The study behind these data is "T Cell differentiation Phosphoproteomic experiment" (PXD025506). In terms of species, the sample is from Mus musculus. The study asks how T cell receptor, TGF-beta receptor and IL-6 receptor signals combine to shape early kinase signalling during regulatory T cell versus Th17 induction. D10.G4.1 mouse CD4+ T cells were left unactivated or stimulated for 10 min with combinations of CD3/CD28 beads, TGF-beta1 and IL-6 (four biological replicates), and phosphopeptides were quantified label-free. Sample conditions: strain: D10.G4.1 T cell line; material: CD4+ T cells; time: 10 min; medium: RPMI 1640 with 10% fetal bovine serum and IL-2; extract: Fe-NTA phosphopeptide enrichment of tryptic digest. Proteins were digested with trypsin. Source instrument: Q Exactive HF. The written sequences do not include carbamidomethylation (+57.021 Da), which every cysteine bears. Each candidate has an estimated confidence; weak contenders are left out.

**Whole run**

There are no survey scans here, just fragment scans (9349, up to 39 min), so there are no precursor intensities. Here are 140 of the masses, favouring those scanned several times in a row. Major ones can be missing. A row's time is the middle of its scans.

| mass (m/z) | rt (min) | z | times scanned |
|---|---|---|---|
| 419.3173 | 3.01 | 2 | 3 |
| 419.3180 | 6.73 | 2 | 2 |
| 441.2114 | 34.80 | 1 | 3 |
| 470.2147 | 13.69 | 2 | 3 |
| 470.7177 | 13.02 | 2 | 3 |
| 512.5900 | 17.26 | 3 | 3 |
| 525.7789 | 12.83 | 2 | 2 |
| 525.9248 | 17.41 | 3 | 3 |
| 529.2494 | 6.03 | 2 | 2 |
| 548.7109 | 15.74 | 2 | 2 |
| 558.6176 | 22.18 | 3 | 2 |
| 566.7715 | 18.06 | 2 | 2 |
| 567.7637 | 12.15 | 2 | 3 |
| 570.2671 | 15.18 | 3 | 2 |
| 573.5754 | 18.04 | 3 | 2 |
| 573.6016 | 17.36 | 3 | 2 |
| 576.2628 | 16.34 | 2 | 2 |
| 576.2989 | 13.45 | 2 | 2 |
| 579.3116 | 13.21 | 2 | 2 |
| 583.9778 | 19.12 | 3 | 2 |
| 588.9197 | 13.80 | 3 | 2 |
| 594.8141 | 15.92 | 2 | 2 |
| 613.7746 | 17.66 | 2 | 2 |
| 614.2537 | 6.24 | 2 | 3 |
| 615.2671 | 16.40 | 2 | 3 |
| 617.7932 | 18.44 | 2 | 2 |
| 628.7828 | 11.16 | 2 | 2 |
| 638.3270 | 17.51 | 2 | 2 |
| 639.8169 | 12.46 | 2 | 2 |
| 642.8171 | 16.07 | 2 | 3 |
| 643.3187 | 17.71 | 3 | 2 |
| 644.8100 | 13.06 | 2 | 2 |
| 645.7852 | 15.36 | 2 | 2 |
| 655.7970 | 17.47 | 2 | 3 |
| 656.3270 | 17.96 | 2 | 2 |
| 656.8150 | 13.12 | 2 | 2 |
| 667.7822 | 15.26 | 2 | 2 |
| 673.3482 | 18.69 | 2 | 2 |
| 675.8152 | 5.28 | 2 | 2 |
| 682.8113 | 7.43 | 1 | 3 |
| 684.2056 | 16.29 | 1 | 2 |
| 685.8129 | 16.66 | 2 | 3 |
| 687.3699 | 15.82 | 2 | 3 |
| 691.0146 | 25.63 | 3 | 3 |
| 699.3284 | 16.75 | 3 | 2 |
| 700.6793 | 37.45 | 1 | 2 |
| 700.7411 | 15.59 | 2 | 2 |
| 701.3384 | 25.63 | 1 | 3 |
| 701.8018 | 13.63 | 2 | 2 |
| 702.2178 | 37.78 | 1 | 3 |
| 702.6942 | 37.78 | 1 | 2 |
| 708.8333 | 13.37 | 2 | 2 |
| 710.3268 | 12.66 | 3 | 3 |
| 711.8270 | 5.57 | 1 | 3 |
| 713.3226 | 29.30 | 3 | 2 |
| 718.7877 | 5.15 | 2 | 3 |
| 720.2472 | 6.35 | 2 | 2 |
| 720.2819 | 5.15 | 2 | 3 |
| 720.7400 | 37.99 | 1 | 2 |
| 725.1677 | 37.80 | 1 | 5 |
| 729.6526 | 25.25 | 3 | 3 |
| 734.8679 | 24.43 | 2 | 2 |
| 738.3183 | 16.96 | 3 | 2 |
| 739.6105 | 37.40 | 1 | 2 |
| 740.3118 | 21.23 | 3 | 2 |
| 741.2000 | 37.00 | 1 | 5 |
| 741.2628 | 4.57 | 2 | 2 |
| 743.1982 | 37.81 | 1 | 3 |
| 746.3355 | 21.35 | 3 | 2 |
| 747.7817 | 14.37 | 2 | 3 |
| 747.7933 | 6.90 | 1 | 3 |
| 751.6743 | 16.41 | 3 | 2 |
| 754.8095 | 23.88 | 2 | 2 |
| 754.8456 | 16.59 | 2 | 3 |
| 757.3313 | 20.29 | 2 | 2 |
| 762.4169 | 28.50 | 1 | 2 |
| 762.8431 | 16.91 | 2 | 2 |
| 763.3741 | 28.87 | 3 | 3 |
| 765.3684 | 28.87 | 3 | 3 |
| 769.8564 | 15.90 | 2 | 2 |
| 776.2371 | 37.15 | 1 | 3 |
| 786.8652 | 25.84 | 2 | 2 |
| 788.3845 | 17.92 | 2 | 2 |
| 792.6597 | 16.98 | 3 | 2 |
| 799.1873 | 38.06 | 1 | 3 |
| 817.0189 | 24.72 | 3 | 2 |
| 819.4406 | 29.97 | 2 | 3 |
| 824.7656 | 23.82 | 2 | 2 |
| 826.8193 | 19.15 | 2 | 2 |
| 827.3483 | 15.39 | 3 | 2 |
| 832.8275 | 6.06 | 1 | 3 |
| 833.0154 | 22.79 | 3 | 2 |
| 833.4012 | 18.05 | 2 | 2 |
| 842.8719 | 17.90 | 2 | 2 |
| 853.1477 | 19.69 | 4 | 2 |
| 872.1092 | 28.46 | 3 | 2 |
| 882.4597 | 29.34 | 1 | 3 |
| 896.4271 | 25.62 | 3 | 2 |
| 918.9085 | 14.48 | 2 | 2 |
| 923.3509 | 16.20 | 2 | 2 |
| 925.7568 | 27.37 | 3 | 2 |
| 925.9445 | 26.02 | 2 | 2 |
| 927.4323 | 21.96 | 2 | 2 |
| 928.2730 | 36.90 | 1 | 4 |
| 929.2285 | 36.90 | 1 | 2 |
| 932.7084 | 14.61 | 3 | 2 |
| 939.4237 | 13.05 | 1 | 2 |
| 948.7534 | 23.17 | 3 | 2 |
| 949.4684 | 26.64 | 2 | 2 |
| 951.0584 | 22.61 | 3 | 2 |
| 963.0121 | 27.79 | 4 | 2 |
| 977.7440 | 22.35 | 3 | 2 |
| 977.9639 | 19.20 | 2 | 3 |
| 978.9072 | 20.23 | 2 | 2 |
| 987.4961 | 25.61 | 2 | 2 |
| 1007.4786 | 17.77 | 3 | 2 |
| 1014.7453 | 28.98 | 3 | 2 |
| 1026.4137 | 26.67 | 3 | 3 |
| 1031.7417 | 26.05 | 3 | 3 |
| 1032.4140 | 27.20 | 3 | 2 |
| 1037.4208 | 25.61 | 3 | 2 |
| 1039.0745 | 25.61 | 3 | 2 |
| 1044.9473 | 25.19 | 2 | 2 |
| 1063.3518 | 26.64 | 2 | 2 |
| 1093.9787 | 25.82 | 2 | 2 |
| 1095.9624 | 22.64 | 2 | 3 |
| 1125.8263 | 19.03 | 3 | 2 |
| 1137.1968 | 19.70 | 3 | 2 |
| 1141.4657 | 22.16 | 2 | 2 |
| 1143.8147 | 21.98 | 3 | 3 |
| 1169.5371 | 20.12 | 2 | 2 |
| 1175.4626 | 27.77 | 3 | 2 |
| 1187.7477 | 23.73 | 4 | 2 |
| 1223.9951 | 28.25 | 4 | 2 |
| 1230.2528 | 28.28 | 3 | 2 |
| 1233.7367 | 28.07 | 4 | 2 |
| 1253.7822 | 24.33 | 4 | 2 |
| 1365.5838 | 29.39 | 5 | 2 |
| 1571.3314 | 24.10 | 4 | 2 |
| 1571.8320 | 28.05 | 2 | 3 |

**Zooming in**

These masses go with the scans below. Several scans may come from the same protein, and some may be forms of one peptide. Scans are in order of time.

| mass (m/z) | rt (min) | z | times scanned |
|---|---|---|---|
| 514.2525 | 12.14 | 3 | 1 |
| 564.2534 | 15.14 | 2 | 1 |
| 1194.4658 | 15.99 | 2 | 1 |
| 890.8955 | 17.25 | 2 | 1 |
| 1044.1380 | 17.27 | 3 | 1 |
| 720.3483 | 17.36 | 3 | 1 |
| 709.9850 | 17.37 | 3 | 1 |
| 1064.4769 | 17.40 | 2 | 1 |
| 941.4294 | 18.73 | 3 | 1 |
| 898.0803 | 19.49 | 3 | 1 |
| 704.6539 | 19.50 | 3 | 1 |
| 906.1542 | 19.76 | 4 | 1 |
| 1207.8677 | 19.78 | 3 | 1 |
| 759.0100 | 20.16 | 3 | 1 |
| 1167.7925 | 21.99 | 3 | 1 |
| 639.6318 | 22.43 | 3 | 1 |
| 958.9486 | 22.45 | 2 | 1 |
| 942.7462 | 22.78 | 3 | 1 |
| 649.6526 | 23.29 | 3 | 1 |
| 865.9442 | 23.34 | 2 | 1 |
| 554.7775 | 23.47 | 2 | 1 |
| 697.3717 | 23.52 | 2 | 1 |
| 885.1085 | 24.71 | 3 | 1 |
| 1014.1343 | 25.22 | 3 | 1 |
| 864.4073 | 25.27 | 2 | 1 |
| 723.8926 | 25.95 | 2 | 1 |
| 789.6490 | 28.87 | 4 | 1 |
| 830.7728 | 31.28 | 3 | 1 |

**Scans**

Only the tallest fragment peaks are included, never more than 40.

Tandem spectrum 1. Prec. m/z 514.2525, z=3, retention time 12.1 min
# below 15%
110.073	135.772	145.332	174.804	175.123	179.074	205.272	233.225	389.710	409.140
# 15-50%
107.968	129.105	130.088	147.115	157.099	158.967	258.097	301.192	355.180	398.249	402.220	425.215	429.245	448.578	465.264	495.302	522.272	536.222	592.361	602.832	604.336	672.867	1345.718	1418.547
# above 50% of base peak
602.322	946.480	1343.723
Candidate: VGT[+79.9663]PTRPCPPPPGK, very strong, 98%
Protein: Epidermal growth factor receptor substrate 15 (Eps15, P42567)
Labelled peaks: a2 = 129.105; y1-NH3 = 130.088; y1 = 147.115; b2 = 157.099; y3 = 301.192; y4 = 398.249; y8++ = 425.215; y5 = 495.302; b5 = 536.222; y6 = 592.361; y11++ = 602.322; y13-H3PO4 = 1343.723

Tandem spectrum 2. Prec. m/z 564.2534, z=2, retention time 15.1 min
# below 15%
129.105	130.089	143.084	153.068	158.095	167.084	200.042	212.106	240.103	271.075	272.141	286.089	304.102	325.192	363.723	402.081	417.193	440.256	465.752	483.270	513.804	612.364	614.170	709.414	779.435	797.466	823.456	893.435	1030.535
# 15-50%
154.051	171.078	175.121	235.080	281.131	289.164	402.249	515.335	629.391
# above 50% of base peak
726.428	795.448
Candidate: SM[+15.9949]S[+79.9663]PNLLNR, very strong, 99%
Protein: Isoform 5 of Meiosis regulator and mRNA stability factor 1 (Marf1, Q8BJ34-5)
Labelled peaks: y1-NH3 = 158.095; b2-CH4SO = 171.078; y1 = 175.121; PN internal = 212.106; b2 = 235.080; y2-NH3 = 272.141; y2 = 289.164; b3-H3PO4 = 304.102; PNL internal = 325.192; y6++ = 363.723; b3 = 402.081; y3 = 402.249; y4 = 515.335; y5-NH3 = 612.364; y5 = 629.391; y6-NH3 = 709.414; y6 = 726.428; y7-H3PO4 = 795.448; y7 = 893.435

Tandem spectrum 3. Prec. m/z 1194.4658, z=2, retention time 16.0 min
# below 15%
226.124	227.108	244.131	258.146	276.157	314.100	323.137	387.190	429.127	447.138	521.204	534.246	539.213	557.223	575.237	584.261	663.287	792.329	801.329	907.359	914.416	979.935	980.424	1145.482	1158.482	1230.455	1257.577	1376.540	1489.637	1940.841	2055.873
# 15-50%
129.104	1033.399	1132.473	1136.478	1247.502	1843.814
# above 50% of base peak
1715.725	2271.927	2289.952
Candidate: ESDDKPEIEDVGS[+79.9663]DEEEEEK, very strong, 99%
Protein: Heat shock protein HSP 90-alpha (Hsp90aa1, P07901)
Labelled peaks: y1-H2O = 129.104; DK internal = 244.131; y2-H2O = 258.146; y2 = 276.157; b3-H2O = 314.100; y3-H2O = 387.190; b4-H2O = 429.127; b4 = 447.138; y4 = 534.246; b5-H2O = 557.223; b5 = 575.237; PEIED internal = 584.261; y5 = 663.287; y6 = 792.329; b7 = 801.329; y7 = 907.359; b8 = 914.416; y17-H3PO4++ = 979.935; y9-H3PO4 = 1033.399; y10-H3PO4 = 1132.473; precursor-H3PO4++ = 1145.482; b10 = 1158.482; y10 = 1230.455; y11-H3PO4 = 1247.502; y12-H3PO4 = 1376.540; y13-H3PO4 = 1489.637; y15-H3PO4 = 1715.725; y16-H3PO4 = 1843.814

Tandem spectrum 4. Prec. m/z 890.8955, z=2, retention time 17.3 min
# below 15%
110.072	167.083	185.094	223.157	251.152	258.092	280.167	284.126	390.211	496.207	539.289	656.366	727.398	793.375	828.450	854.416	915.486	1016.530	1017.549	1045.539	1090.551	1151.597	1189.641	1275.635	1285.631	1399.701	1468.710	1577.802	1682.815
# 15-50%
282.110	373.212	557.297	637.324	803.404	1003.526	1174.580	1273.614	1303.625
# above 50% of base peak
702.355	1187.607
Candidate: DVS[+79.9663]PDPSLSTPGSAGSAR, very strong, 99%
Protein: Trans-acting T-cell-specific transcription factor GATA-3 (Gata3, P23772)
Labelled peaks: PS-H2O internal = 167.083; PS internal = 185.094; b3-H3PO4 = 284.126; y4 = 390.211; b5-H3PO4 = 496.207; y8 = 702.355; b8-H3PO4 = 793.375; y9 = 803.404; y11 = 1003.526; y12 = 1090.551; y13 = 1187.607; y16-H3PO4 = 1468.710

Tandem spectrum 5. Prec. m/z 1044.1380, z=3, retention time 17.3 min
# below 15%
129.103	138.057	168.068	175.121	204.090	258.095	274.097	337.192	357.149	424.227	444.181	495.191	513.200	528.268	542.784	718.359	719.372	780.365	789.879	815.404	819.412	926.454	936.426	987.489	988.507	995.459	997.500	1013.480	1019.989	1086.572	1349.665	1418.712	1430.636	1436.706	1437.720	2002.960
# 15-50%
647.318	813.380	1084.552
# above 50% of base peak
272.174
Candidate: AAKPCPTEASPPAASPSGDSS[+79.9663]PPATAPYDPR, weak, 55%; or AAKPCPTEASPPAASPSGDS[+79.9663]SPPATAPYDPR, very weak, 15%; or AAKPCPTEASPPAASPS[+79.9663]GDSSPPATAPYDPR, very weak, 15%; or AAKPCPTEASPPAAS[+79.9663]PSGDSSPPATAPYDPR, very weak, 5%
Protein: Zinc finger CCCH domain-containing protein 4 (Zc3h4, Q6ZPZ3)
Labelled peaks, taking the likeliest candidate: y1 = 175.121; PC internal = 258.095; y2 = 272.174; PPAA internal = 337.192; b5 = 528.268; y10++ = 542.784; y5 = 647.318; y6 = 718.359; y7 = 819.412; b9 = 926.454; y9 = 987.489; b10-H2O = 995.459; b10 = 1013.480; y10 = 1084.552; b14 = 1349.665; b15-H2O = 1418.712; y28++ = 1430.636; b15 = 1436.706; b15 isotope = 1437.720

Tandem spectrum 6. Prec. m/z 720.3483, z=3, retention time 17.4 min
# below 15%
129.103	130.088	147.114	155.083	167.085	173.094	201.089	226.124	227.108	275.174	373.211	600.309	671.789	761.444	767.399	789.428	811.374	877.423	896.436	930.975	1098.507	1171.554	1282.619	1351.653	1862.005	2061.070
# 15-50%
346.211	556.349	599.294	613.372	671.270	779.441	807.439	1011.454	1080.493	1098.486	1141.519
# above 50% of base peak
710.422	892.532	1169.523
Candidate: AENQRPAEDSALS[+79.9663]PGPLAGAK, very strong, 99%
Protein: Leucine-rich repeat flightless-interacting protein 1 (Lrrfip1, Q3UZ39)
Labelled peaks: y1-H2O = 129.103; y1-NH3 = 130.088; y1 = 147.114; PG internal = 155.083; a2 = 173.094; b2 = 201.089; y3 = 275.174; y4 = 346.211; y6 = 556.349; b5 = 599.294; y7 = 613.372; y8 = 710.422; y9-H3PO4 = 779.441; y9 = 877.423; y10-H3PO4 = 892.532; b8 = 896.436; b9 = 1011.454; b10-H2O = 1080.493; b10 = 1098.486; b11 = 1169.523; b12 = 1282.619

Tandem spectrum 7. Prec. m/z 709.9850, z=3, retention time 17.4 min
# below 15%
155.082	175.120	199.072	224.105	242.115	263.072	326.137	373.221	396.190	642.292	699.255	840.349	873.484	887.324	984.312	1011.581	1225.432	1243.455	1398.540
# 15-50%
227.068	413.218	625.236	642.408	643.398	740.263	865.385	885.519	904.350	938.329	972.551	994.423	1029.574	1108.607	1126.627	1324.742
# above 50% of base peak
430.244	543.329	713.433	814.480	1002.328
Candidate: SRS[+79.9663]DVDM[+15.9949]DPGSATAVLGPTR, moderate, 65%; or S[+79.9663]RSDVDM[+15.9949]DPGSATAVLGPTR, very weak, 30%
Protein: Isoform 5 of Rho guanine nucleotide exchange factor 1 (Arhgef1, Q61210-5) (or a close relative)
Labelled peaks, taking the likeliest candidate: PG internal = 155.082; y1 = 175.120; PGS-H2O internal = 224.105; PGS internal = 242.115; DM[+15.9949] internal = 263.072; y3 = 373.221; y4-NH3 = 413.218; y4 = 430.244; y5 = 543.329; b5 = 625.236; b6-H3PO4 = 642.292; b13-H2O++ = 699.255; y7 = 713.433; b6 = 740.263; y8 = 814.480; y9 = 885.519; b8-H3PO4 = 904.350; b8-CH4SO = 938.329; y10 = 972.551; b8-H2O = 984.312; b8 = 1002.328; y11 = 1029.574; y12-H2O = 1108.607; y12 = 1126.627; b11-H2O = 1225.432

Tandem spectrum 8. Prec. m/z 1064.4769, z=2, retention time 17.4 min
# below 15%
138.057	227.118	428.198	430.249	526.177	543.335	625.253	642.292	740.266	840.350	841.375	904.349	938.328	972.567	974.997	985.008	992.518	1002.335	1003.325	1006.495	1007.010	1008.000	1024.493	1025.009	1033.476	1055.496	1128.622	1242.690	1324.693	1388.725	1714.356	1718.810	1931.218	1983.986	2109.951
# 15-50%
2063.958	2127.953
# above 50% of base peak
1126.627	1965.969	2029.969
Candidate: SRS[+79.9663]DVDM[+15.9949]DPGSATAVLGPTR, weak, 40%; or S[+79.9663]RSDVDM[+15.9949]DPGSATAVLGPTR, very weak, 20%
Protein: Isoform 5 of Rho guanine nucleotide exchange factor 1 (Arhgef1, Q61210-5) (or a close relative), if the peptide is right
Labelled peaks, taking the likeliest candidate: b2-NH3 = 227.118; b4-H3PO4 = 428.198; y4 = 430.249; b4 = 526.177; y5 = 543.335; b5 = 625.253; b6-H3PO4 = 642.292; b6 = 740.266; b8-H3PO4 = 904.349; y10 = 972.567; b8 = 1002.335; precursor-H2O++ = 1055.496; y12 = 1126.627; y14-CH4SO = 1324.693; y14 = 1388.725; precursor = 2127.953

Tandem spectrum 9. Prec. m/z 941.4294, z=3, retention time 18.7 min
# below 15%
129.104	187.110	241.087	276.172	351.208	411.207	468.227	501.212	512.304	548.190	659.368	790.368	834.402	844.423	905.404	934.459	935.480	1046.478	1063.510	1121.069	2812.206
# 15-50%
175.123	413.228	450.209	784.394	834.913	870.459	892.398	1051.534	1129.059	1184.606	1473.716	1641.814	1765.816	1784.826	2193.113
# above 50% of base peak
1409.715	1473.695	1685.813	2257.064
Candidate: AES[+79.9663]PTPGLTQGTEPGAGQEGAM[+15.9949]FVHTR, moderate, 75%; or AESPT[+79.9663]PGLTQGTEPGAGQEGAM[+15.9949]FVHTR, very weak, 10%
Protein: Vacuolar fusion protein MON1 homolog A (Mon1a, Q6PDG8)
Labelled peaks, taking the likeliest candidate: y1 = 175.123; y2 = 276.172; y3 = 413.228; y4 = 512.304; b5-H2O = 548.190; y5 = 659.368; y8-CH4SO = 870.459; y8 = 934.459; y9-NH3 = 1046.478; y9 = 1063.510; y22++ = 1129.059; y14 = 1473.695; y16-H2O = 1685.813; y22 = 2257.064

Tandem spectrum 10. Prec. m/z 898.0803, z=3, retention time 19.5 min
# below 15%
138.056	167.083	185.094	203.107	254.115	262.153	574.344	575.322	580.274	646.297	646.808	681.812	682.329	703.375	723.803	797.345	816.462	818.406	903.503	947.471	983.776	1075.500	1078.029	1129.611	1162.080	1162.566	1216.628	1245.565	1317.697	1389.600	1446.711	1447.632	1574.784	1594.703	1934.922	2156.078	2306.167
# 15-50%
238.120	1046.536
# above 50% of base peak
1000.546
Candidate: TTS[+79.9663]PATDAGHVQETSEPSLQALESR, strong, 85%; or TT[+79.9663]SPATDAGHVQETSEPSLQALESR, very weak, 5%; or T[+79.9663]TSPATDAGHVQETSEPSLQALESR, very weak, 5%
Protein: Aminoacyl tRNA synthase complex-interacting multifunctional protein 2 (Aimp2, Q8R010)
Labelled peaks, taking the likeliest candidate: b2-H2O = 185.094; b2 = 203.107; y2 = 262.153; y5 = 575.322; y6 = 703.375; y7 = 816.462; y8 = 903.503; y9 = 1000.546; y20++ = 1078.029; y10 = 1129.611; y22++ = 1162.080; y11 = 1216.628; y23++ = 1245.565; y12 = 1317.697; y13 = 1446.711; y14 = 1574.784; b16-H3PO4 = 1594.703

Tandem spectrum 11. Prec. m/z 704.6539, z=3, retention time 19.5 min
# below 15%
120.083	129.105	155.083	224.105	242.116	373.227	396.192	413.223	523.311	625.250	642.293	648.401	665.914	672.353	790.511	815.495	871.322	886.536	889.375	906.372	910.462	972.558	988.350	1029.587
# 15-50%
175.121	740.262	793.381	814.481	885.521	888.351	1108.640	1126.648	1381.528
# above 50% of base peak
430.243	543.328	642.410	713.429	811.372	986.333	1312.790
Candidate: S[+79.9663]RSDVDMDPGSATAVLGPTR, weak, 50%; or SRS[+79.9663]DVDMDPGSATAVLGPTR, weak, 50%
Protein: Isoform 5 of Rho guanine nucleotide exchange factor 1 (Arhgef1, Q61210-5) (or a close relative)
Labelled peaks, taking the likeliest candidate: PG internal = 155.083; y1 = 175.121; PGS-H2O internal = 224.105; PGS internal = 242.116; y4 = 430.243; y5 = 543.328; b6-H3PO4 = 642.293; y7 = 713.429; b6 = 740.262; y8 = 814.481; y9 = 885.521; b8-H3PO4 = 888.351; y10 = 972.558; b8 = 986.333; y11 = 1029.587; b13-H2O = 1381.528

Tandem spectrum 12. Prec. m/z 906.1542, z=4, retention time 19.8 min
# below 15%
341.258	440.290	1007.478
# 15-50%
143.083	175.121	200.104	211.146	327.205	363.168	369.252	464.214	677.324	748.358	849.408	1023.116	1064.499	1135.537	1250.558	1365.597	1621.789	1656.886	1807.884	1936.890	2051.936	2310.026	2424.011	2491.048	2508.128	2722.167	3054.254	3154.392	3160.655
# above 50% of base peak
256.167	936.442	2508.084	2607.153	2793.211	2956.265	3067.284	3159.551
Candidate: AALLAQYADVT[+79.9663]DEEDEADKKDDAGASTANVSSDR, strong, 90%; or AALLAQY[+79.9663]ADVTDEEDEADKKDDAGASTANVSSDR, very weak, 10%
Protein: Coiled-coil domain-containing protein 43 (Ccdc43, Q9CR29)
Labelled peaks, taking the likeliest candidate: b2 = 143.083; y1 = 175.121; AQ internal = 200.104; b3 = 256.167; a4 = 341.258; AQY internal = 363.168; b4 = 369.252; b5 = 440.290; y4 = 464.214; y6 = 677.324; y7 = 748.358; y8 = 849.408; y9 = 936.442; y10 = 1007.478; y11 = 1064.499; y12 = 1135.537; y13 = 1250.558; y14 = 1365.597; y16 = 1621.789; y18 = 1807.884; y19 = 1936.890; y20 = 2051.936; y22 = 2310.026; y24-H3PO4 = 2508.084; y25-H3PO4 = 2607.153; y26-H3PO4 = 2722.167; y27-H3PO4 = 2793.211; y28-H3PO4 = 2956.265; y28 = 3054.254

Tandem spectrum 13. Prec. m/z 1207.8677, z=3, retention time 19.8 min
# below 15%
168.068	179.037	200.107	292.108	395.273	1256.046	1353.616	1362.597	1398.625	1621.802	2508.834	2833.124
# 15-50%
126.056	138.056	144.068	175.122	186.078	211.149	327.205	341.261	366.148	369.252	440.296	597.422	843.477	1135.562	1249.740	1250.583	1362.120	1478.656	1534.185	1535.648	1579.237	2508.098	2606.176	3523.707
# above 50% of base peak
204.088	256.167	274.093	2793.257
Candidate: AALLAQYADVTDEEDEADKKDDAGASTANVS[+79.9663]SDR, very weak, 20%; or AALLAQYADVTDEEDEADKKDDAGASTANVSS[+79.9663]DR, very weak, 15%; or AALLAQYADVTDEEDEADKKDDAGAS[+79.9663]TANVSSDR, very weak, 10%; or AALLAQYADVTDEEDEADKKDDAGAST[+79.9663]ANVSSDR, very weak, 10%
Protein: Coiled-coil domain-containing protein 43 (Ccdc43, Q9CR29), if the peptide is right
Labelled peaks, taking the likeliest candidate: b3 = 256.167; b4 = 369.252; y28-H3PO4++ = 1478.656; y24-H3PO4 = 2508.098; b25 = 2606.176

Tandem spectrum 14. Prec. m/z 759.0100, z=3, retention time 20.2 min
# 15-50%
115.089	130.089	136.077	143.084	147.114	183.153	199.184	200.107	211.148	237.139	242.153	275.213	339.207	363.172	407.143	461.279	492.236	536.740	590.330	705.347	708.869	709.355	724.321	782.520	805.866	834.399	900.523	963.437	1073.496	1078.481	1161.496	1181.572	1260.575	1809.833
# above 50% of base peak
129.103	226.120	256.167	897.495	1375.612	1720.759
Relative to scan 12, the neutral mass is about 1346.58 Da lighter. The peaks in common include that scan's b2 and b3. Moved by the same mass: that scan's y16 to 275.213 (y2 here), y20 to 705.347 (y6 here), y22 to 963.437 (y8 here).
Candidate: AALLAQYADVT[+79.9663]DEEDEADKK, very strong, 98%
Protein: Coiled-coil domain-containing protein 43 (Ccdc43, Q9CR29)
Labelled peaks: a2 = 115.089; y1-H2O = 129.103; y1-NH3 = 130.089; immonium Y = 136.077; b2 = 143.084; y1 = 147.114; b3 = 256.167; y2 = 275.213; AQY internal = 363.172; y4 = 461.279; y5 = 590.330; y6 = 705.347; y7 = 834.399; y8 = 963.437; y9 = 1078.481; y10-H3PO4 = 1161.496; y11-H3PO4 = 1260.575; y12-H3PO4 = 1375.612

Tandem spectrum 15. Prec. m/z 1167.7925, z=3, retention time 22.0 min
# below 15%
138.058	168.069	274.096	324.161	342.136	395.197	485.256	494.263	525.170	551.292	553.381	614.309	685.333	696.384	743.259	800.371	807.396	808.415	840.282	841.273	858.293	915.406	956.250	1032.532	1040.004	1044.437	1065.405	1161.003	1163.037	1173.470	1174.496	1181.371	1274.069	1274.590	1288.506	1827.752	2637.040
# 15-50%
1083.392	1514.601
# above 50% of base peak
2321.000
Candidate: ADGDS[+79.9663]DAEDPGAPPEAVGAGQPEDEEDDAEYFR, strong, 90%
Protein: Suppressor of SWI4 1 homolog (Ppan, Q91YU8)
Labelled peaks: APPE internal = 395.197; y3 = 485.256; PPEAV internal = 494.263; y4 = 614.309; y5 = 685.333; b8-H3PO4 = 743.259; y6 = 800.371; b9-H3PO4 = 858.293; y7 = 915.406; b9 = 956.250; y8 = 1044.437; b12-H3PO4 = 1083.392; y21++ = 1161.003; y9 = 1173.470; b12 = 1181.371; y10 = 1288.506; y12 = 1514.601; y16 = 1827.752; y21 = 2321.000

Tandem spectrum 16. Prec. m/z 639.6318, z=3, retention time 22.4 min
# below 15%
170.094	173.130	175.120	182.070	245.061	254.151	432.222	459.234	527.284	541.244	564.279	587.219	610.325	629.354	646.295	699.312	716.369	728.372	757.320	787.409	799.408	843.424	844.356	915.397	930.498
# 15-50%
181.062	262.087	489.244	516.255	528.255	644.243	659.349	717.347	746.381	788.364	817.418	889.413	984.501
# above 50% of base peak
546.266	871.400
Candidate: NM[+15.9949]PSLSAATLASLGGTSS[+79.9663]R, weak, 45%; or NM[+15.9949]PSLSAATLASLGGTS[+79.9663]SR, very weak, 35%; or NM[+15.9949]PSLSAATLASLGGT[+79.9663]SSR, very weak, 15%
Protein: Leucine-rich repeat flightless-interacting protein 1 (Lrrfip1, Q3UZ39)
Labelled peaks, taking the likeliest candidate: y1 = 175.120; b2-NH3 = 245.061; b2 = 262.087; y4-H3PO4 = 432.222; y5-H3PO4 = 489.244; PSLSAA internal = 527.284; b5-H2O = 541.244; y6-H3PO4 = 546.266; y5 = 587.219; y6 = 644.243; b6 = 646.295; y7-H3PO4 = 659.349; b7-H2O = 699.312; y8-H3PO4 = 746.381; y7 = 757.320; b8 = 788.364; y9-H3PO4 = 817.418; y8 = 844.356; b9-H2O = 871.400; b9 = 889.413; y9 = 915.397; y10-H3PO4 = 930.498

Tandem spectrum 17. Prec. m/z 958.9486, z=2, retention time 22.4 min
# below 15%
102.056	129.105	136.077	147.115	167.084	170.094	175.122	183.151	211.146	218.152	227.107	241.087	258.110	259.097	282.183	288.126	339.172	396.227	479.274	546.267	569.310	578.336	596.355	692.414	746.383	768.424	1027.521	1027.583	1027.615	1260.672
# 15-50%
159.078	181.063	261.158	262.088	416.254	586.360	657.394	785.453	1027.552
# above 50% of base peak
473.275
Candidate: NM[+15.9949]PSLSAATLASLGGTSS[+79.9663]R, very weak, 35%; or NM[+15.9949]PSLSAATLASLGGTS[+79.9663]SR, very weak, 30%; or NM[+15.9949]PSLSAATLASLGGT[+79.9663]SSR, very weak, 15%; or NM[+15.9949]PSLSAATLAS[+79.9663]LGGTSSR, very weak, 5%
Protein: Leucine-rich repeat flightless-interacting protein 1 (Lrrfip1, Q3UZ39)
Labelled peaks, taking the likeliest candidate: y1 = 175.122; b2 = 262.088; y6-H3PO4 = 546.267; y8-H3PO4 = 746.383; y14-H3PO4 = 1260.672

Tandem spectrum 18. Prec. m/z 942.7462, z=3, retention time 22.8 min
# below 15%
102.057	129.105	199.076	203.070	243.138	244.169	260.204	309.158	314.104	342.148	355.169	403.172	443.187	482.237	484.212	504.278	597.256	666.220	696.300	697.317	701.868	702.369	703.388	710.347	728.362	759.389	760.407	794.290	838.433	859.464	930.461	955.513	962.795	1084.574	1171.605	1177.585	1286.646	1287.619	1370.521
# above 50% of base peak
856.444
Candidate: ASNS[+79.9663]PEQSSCLEGLDSEVPGPTEDLK, moderate, 75%; or AS[+79.9663]NSPEQSSCLEGLDSEVPGPTEDLK, very weak, 15%
Protein: Leucine-rich repeat flightless-interacting protein 1 (Lrrfip1, Q3UZ39)
Labelled peaks, taking the likeliest candidate: PGPTED internal = 597.256; b6 = 666.220; b7-H3PO4 = 696.300; y6 = 702.369; y7 = 759.389; y8-H2O = 838.433; y8 = 856.444; y9 = 955.513

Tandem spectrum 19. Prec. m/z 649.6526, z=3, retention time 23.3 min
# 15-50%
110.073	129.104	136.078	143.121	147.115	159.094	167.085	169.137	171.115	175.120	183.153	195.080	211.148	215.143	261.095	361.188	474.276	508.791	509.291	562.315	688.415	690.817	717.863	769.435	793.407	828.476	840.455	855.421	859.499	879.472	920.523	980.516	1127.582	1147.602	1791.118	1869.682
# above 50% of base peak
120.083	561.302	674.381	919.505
Candidate: VAPLWHSSS[+79.9663]EVLSLADR, weak, 40%; or VAPLWHSS[+79.9663]SEVLSLADR, very weak, 25%; or VAPLWHS[+79.9663]SSEVLSLADR, very weak, 20%
Protein: Signal-induced proliferation-associated 1-like protein 1 (Sipa1l1, Q8C0T5)
Labelled peaks, taking the likeliest candidate: immonium H = 110.073; a2 = 143.121; immonium W = 159.094; b2 = 171.115; y1 = 175.120; y3 = 361.188; y4 = 474.276; y5 = 561.302; y6 = 674.381; y12++ = 690.817

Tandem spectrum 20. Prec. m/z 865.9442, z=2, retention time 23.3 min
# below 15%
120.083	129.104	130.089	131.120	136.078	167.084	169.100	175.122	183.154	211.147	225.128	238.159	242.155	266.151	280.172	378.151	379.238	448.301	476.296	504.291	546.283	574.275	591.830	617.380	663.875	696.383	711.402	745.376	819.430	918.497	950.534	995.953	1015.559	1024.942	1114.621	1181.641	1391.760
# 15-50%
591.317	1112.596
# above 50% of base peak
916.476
Candidate: LQPLS[+79.9663]PVPSDIEISR, very strong, 99%
Protein: Monofunctional C1-tetrahydrofolate synthase, mitochondrial (Mthfd1l, Q3V3R1)
Labelled peaks: y1 = 175.122; PL internal = 211.147; b2-NH3 = 225.128; b2 = 242.155; y4 = 504.291; y11-H3PO4++ = 591.317; y5 = 617.380; y13-H3PO4++ = 696.383; y13++ = 745.376; y7 = 819.430; y8 = 916.476; y9 = 1015.559; y10 = 1112.596; y11-H3PO4 = 1181.641; y13-H3PO4 = 1391.760

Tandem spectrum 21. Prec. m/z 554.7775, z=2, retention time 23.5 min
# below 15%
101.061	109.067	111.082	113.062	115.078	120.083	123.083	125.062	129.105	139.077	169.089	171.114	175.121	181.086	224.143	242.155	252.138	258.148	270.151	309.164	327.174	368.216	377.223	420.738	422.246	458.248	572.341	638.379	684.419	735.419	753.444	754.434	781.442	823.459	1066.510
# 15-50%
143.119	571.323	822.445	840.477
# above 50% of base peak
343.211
Candidate: GLSS[+79.9663]ILDPAR, strong, 95%
Protein: Isoform 5 of Rho guanine nucleotide exchange factor 1 (Arhgef1, Q61210-5) (or a close relative)
Labelled peaks: a2 = 143.119; b2 = 171.114; y1 = 175.121; b3 = 258.148; b4-H3PO4 = 327.174; y3 = 343.211; y7-H3PO4++ = 377.223; y8-H3PO4++ = 420.738; y4 = 458.248; y5 = 571.323; y6 = 684.419; y7-H3PO4 = 753.444; y8-H3PO4 = 840.477

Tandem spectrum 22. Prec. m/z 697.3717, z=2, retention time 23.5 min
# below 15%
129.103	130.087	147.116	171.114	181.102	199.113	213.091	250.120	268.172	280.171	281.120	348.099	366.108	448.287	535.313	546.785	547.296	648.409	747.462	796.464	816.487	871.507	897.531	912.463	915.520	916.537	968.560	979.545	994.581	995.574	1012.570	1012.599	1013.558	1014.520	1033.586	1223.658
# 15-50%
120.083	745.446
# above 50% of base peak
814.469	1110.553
Candidate: LGLPTS[+79.9663]PLSSTLK, strong, 95%
Protein: Centrosomal protein of 135 kDa (Cep135, Q6P5D4)
Labelled peaks: y1-H2O = 129.103; y1-NH3 = 130.087; b2 = 171.114; PTS[+79.9663]-H2O internal = 348.099; PTS[+79.9663] internal = 366.108; y5 = 535.313; y7 = 745.446; y8-H3PO4 = 814.469; y9-H3PO4 = 915.520; y10-H3PO4 = 1012.570; y10 = 1110.553

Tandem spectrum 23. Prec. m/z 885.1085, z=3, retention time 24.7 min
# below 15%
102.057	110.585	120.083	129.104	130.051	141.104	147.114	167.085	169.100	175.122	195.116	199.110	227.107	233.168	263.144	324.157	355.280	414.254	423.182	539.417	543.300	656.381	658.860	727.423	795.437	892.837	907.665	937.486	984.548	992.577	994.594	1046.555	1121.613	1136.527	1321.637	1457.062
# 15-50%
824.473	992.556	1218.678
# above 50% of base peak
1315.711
Candidate: LFGTS[+79.9663]PAAEVTPSPPEPAPALEAPAR, weak, 45%; or LFGTSPAAEVT[+79.9663]PSPPEPAPALEAPAR, very weak, 25%; or LFGTSPAAEVTPS[+79.9663]PPEPAPALEAPAR, very weak, 10%; or LFGT[+79.9663]SPAAEVTPSPPEPAPALEAPAR, very weak, 10%
Protein: Rab-like protein 6 (Rabl6, Q5U3K5)
Labelled peaks, taking the likeliest candidate: immonium E = 102.057; immonium F = 120.083; PA-CO internal = 141.104; PA internal = 169.100; y1 = 175.122; PP internal = 195.116; TP internal = 199.110; PE internal = 227.107; a2 = 233.168; y5-H2O++ = 263.144; y4 = 414.254; y5 = 543.300; y6 = 656.381; y7 = 727.423; y8 = 824.473; y10 = 992.556; y11 = 1121.613; b11-H2O = 1136.527; y12 = 1218.678; y13 = 1315.711

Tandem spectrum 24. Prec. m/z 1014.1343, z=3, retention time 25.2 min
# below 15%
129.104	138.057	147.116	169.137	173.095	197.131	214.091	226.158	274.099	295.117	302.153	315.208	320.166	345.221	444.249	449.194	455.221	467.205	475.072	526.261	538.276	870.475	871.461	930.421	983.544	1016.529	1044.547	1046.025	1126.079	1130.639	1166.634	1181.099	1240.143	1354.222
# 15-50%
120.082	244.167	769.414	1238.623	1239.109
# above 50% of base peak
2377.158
Candidate: ATFM[+15.9949]VGS[+79.9663]YGPRPEEYEFLTPVEEAPK, strong, 90%
Protein: Rho GDP-dissociation inhibitor 2 (Arhgdib, Q61599)
Labelled peaks: immonium F = 120.082; y1-H2O = 129.104; y1 = 147.116; PV-CO internal = 169.137; b2 = 173.095; PV internal = 197.131; y2-H2O = 226.158; y2 = 244.167; FM[+15.9949] internal = 295.117; b3-H2O = 302.153; y3 = 315.208; b3 = 320.166; y4 = 444.249; b4-H2O = 449.194; PVEE internal = 455.221; b4 = 467.205; PVEEA internal = 526.261; y7 = 769.414; y8 = 870.475; y9 = 983.544; y18++ = 1044.547; y19++ = 1126.079; y10 = 1130.639; y22-H3PO4++ = 1238.623; y21-H3PO4 = 2377.158

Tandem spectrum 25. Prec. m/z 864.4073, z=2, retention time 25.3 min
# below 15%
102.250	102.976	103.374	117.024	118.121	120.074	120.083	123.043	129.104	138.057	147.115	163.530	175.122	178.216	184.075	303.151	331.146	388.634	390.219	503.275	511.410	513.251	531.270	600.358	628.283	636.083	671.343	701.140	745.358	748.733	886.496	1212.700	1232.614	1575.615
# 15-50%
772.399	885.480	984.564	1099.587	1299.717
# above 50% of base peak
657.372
Candidate: GS[+79.9663]GFSLDVIDGPISQR, strong, 95%
Protein: Signal-induced proliferation-associated 1-like protein 1 (Sipa1l1, Q8C0T5)
Labelled peaks: immonium F = 120.083; y1 = 175.122; b3-H3PO4 = 184.075; b4-H3PO4 = 331.146; y3 = 390.219; b6-H3PO4 = 531.270; y5 = 600.358; y6 = 657.372; b8-H3PO4 = 745.358; y7 = 772.399; y8 = 885.480; y9 = 984.564; y10 = 1099.587; y12 = 1299.717

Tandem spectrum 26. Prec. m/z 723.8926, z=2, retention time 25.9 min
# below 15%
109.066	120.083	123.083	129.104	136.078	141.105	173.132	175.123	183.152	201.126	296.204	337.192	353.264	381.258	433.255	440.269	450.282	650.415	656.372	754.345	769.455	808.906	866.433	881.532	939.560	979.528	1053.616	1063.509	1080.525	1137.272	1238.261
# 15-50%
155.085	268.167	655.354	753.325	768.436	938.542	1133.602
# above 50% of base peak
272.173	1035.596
Candidate: LSLPGLLSQVS[+79.9663]PR, very strong, 98%
Protein: Alsin (Als2, Q920R0)
Labelled peaks: b2 = 201.126; LPG internal = 268.167; y2 = 272.173; y4-H3PO4 = 440.269; y6-H3PO4 = 655.354; y6 = 753.325; y7-H3PO4 = 768.436; y8-H3PO4 = 881.532; y9-H3PO4 = 938.542; y10-H3PO4 = 1035.596

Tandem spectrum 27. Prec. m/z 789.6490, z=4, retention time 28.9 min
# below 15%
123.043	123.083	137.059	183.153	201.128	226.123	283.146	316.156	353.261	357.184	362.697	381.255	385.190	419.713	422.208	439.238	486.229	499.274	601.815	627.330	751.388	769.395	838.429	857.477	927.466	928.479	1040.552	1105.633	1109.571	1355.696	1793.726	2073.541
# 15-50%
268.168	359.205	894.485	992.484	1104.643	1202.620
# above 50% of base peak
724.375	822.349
Candidate: GPGQVSTAASALSLDLQEVEPLGLPQAS[+79.9663]PSR, strong, 90%
Protein: Enhancer of mRNA-decapping protein 4 (Edc4, Q3UJB9)
Labelled peaks: LS internal = 201.128; PQ internal = 226.123; PLG internal = 268.168; PGQ internal = 283.146; SLD internal = 316.156; DLQ internal = 357.184; y3 = 359.205; y7-H3PO4++ = 362.697; PLGL internal = 381.255; b5-NH3 = 422.208; b5 = 439.238; DLQE internal = 486.229; y5-H3PO4 = 499.274; y11++ = 601.815; y6-H3PO4 = 627.330; y7-H3PO4 = 724.375; b9-H2O = 751.388; b9 = 769.395; y9-H3PO4 = 894.485; b11 = 927.466; b12 = 1040.552; y11-H3PO4 = 1104.643; b13-H2O = 1109.571; y11 = 1202.620; b15 = 1355.696

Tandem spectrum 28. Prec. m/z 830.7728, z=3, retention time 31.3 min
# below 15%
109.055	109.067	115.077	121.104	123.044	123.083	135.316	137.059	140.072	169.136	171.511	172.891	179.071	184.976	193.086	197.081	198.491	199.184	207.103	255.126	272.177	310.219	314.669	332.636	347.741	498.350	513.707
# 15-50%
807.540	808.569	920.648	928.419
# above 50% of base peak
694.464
Candidate: SES[+79.9663]PEPGYVVTSSGLLLPVLLPR, very weak, 30%; or S[+79.9663]ESPEPGYVVTSSGLLLPVLLPR, very weak, 15%
Protein: Alsin (Als2, Q920R0), if the peptide is right
Labelled peaks, taking the likeliest candidate: y2 = 272.177; y6 = 694.464; y7 = 807.540; b9-H3PO4 = 928.419

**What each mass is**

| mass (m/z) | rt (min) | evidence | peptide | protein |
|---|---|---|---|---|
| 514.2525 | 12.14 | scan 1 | VGT[+79.9663]PTRPCPPPPGK | Eps15 |
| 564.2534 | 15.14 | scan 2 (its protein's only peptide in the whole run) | SM[+15.9949]S[+79.9663]PNLLNR | Marf1 (rests on one peptide) |
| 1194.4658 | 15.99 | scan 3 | ESDDKPEIEDVGS[+79.9663]DEEEEEK | Hsp90aa1 |
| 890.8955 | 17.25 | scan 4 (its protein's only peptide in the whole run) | DVS[+79.9663]PDPSLSTPGSAGSAR | Gata3 (rests on one peptide) |
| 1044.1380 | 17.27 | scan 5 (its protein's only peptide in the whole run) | AAKPCPTEASPPAASPSGDSS[+79.9663]PPATAPYDPR (site uncertain) | Zc3h4 (rests on one peptide) |
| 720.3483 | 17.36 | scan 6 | AENQRPAEDSALS[+79.9663]PGPLAGAK | Lrrfip1 |
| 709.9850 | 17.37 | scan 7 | SRS[+79.9663]DVDM[+15.9949]DPGSATAVLGPTR (site uncertain) | Arhgef1 (or a close relative) |
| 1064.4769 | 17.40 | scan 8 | SRS[+79.9663]DVDM[+15.9949]DPGSATAVLGPTR (only a guess) | Arhgef1 (or a close relative), if the peptide is right |
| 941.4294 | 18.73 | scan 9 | AES[+79.9663]PTPGLTQGTEPGAGQEGAM[+15.9949]FVHTR (site uncertain) | Mon1a |
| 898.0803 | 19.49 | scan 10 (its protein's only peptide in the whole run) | TTS[+79.9663]PATDAGHVQETSEPSLQALESR (site uncertain) | Aimp2 (rests on one peptide) |
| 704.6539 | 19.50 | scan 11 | S[+79.9663]RSDVDMDPGSATAVLGPTR (site uncertain) | Arhgef1 (or a close relative) |
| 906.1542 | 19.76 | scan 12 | AALLAQYADVT[+79.9663]DEEDEADKKDDAGASTANVSSDR (site uncertain) | Ccdc43 |
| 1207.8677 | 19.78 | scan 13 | AALLAQYADVTDEEDEADKKDDAGASTANVS[+79.9663]SDR (only a guess) | Ccdc43, if the peptide is right |
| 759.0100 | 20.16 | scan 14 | AALLAQYADVT[+79.9663]DEEDEADKK | Ccdc43 |
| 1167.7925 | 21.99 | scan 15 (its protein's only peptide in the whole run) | ADGDS[+79.9663]DAEDPGAPPEAVGAGQPEDEEDDAEYFR | Ppan (rests on one peptide) |
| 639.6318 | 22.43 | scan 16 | NM[+15.9949]PSLSAATLASLGGTSS[+79.9663]R (site uncertain) | Lrrfip1 |
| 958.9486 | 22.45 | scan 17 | NM[+15.9949]PSLSAATLASLGGTSS[+79.9663]R (site uncertain) | Lrrfip1 |
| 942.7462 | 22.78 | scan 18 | ASNS[+79.9663]PEQSSCLEGLDSEVPGPTEDLK (site uncertain) | Lrrfip1 |
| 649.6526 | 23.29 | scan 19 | VAPLWHSSS[+79.9663]EVLSLADR (site uncertain) | Sipa1l1 |
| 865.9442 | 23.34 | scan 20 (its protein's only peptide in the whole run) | LQPLS[+79.9663]PVPSDIEISR | Mthfd1l (rests on one peptide) |
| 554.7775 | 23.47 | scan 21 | GLSS[+79.9663]ILDPAR | Arhgef1 (or a close relative) |
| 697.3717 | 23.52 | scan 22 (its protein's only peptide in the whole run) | LGLPTS[+79.9663]PLSSTLK | Cep135 (rests on one peptide) |
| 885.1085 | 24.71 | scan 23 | LFGTS[+79.9663]PAAEVTPSPPEPAPALEAPAR (site uncertain) | Rabl6 |
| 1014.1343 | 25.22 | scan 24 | ATFM[+15.9949]VGS[+79.9663]YGPRPEEYEFLTPVEEAPK | Arhgdib |
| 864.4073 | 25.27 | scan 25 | GS[+79.9663]GFSLDVIDGPISQR | Sipa1l1 |
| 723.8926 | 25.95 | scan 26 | LSLPGLLSQVS[+79.9663]PR | Als2 |
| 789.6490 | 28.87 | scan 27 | GPGQVSTAASALSLDLQEVEPLGLPQAS[+79.9663]PSR | Edc4 |
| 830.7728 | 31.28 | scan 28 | SES[+79.9663]PEPGYVVTSSGLLLPVLLPR (only a guess) | Als2, if the peptide is right |

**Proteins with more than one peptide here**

- Scans 6, 16, 17 and 18: 3 peptides of Leucine-rich repeat flightless-interacting protein 1 (Lrrfip1, Q3UZ39). These scans cover residues 67-85, 290-310 and 345-370 of its 729 residues.
- Scans 7, 11 and 21: 2 peptides of Isoform 5 of Rho guanine nucleotide exchange factor 1 (Arhgef1, Q61210-5). These scans cover residues 262-271 and 410-429 of its 979 residues. Each could also come from a close relative. Scan 8 may belong here too.
- Scans 12 and 14: 2 peptides of Coiled-coil domain-containing protein 43 (Ccdc43, Q9CR29). These scans cover residues 127-160 of its 222 residues. Scan 13 may belong here too.
- Scans 19 and 25: 2 peptides of Signal-induced proliferation-associated 1-like protein 1 (Sipa1l1, Q8C0T5). These scans cover residues 254-269 and 1338-1354 of its 1782 residues.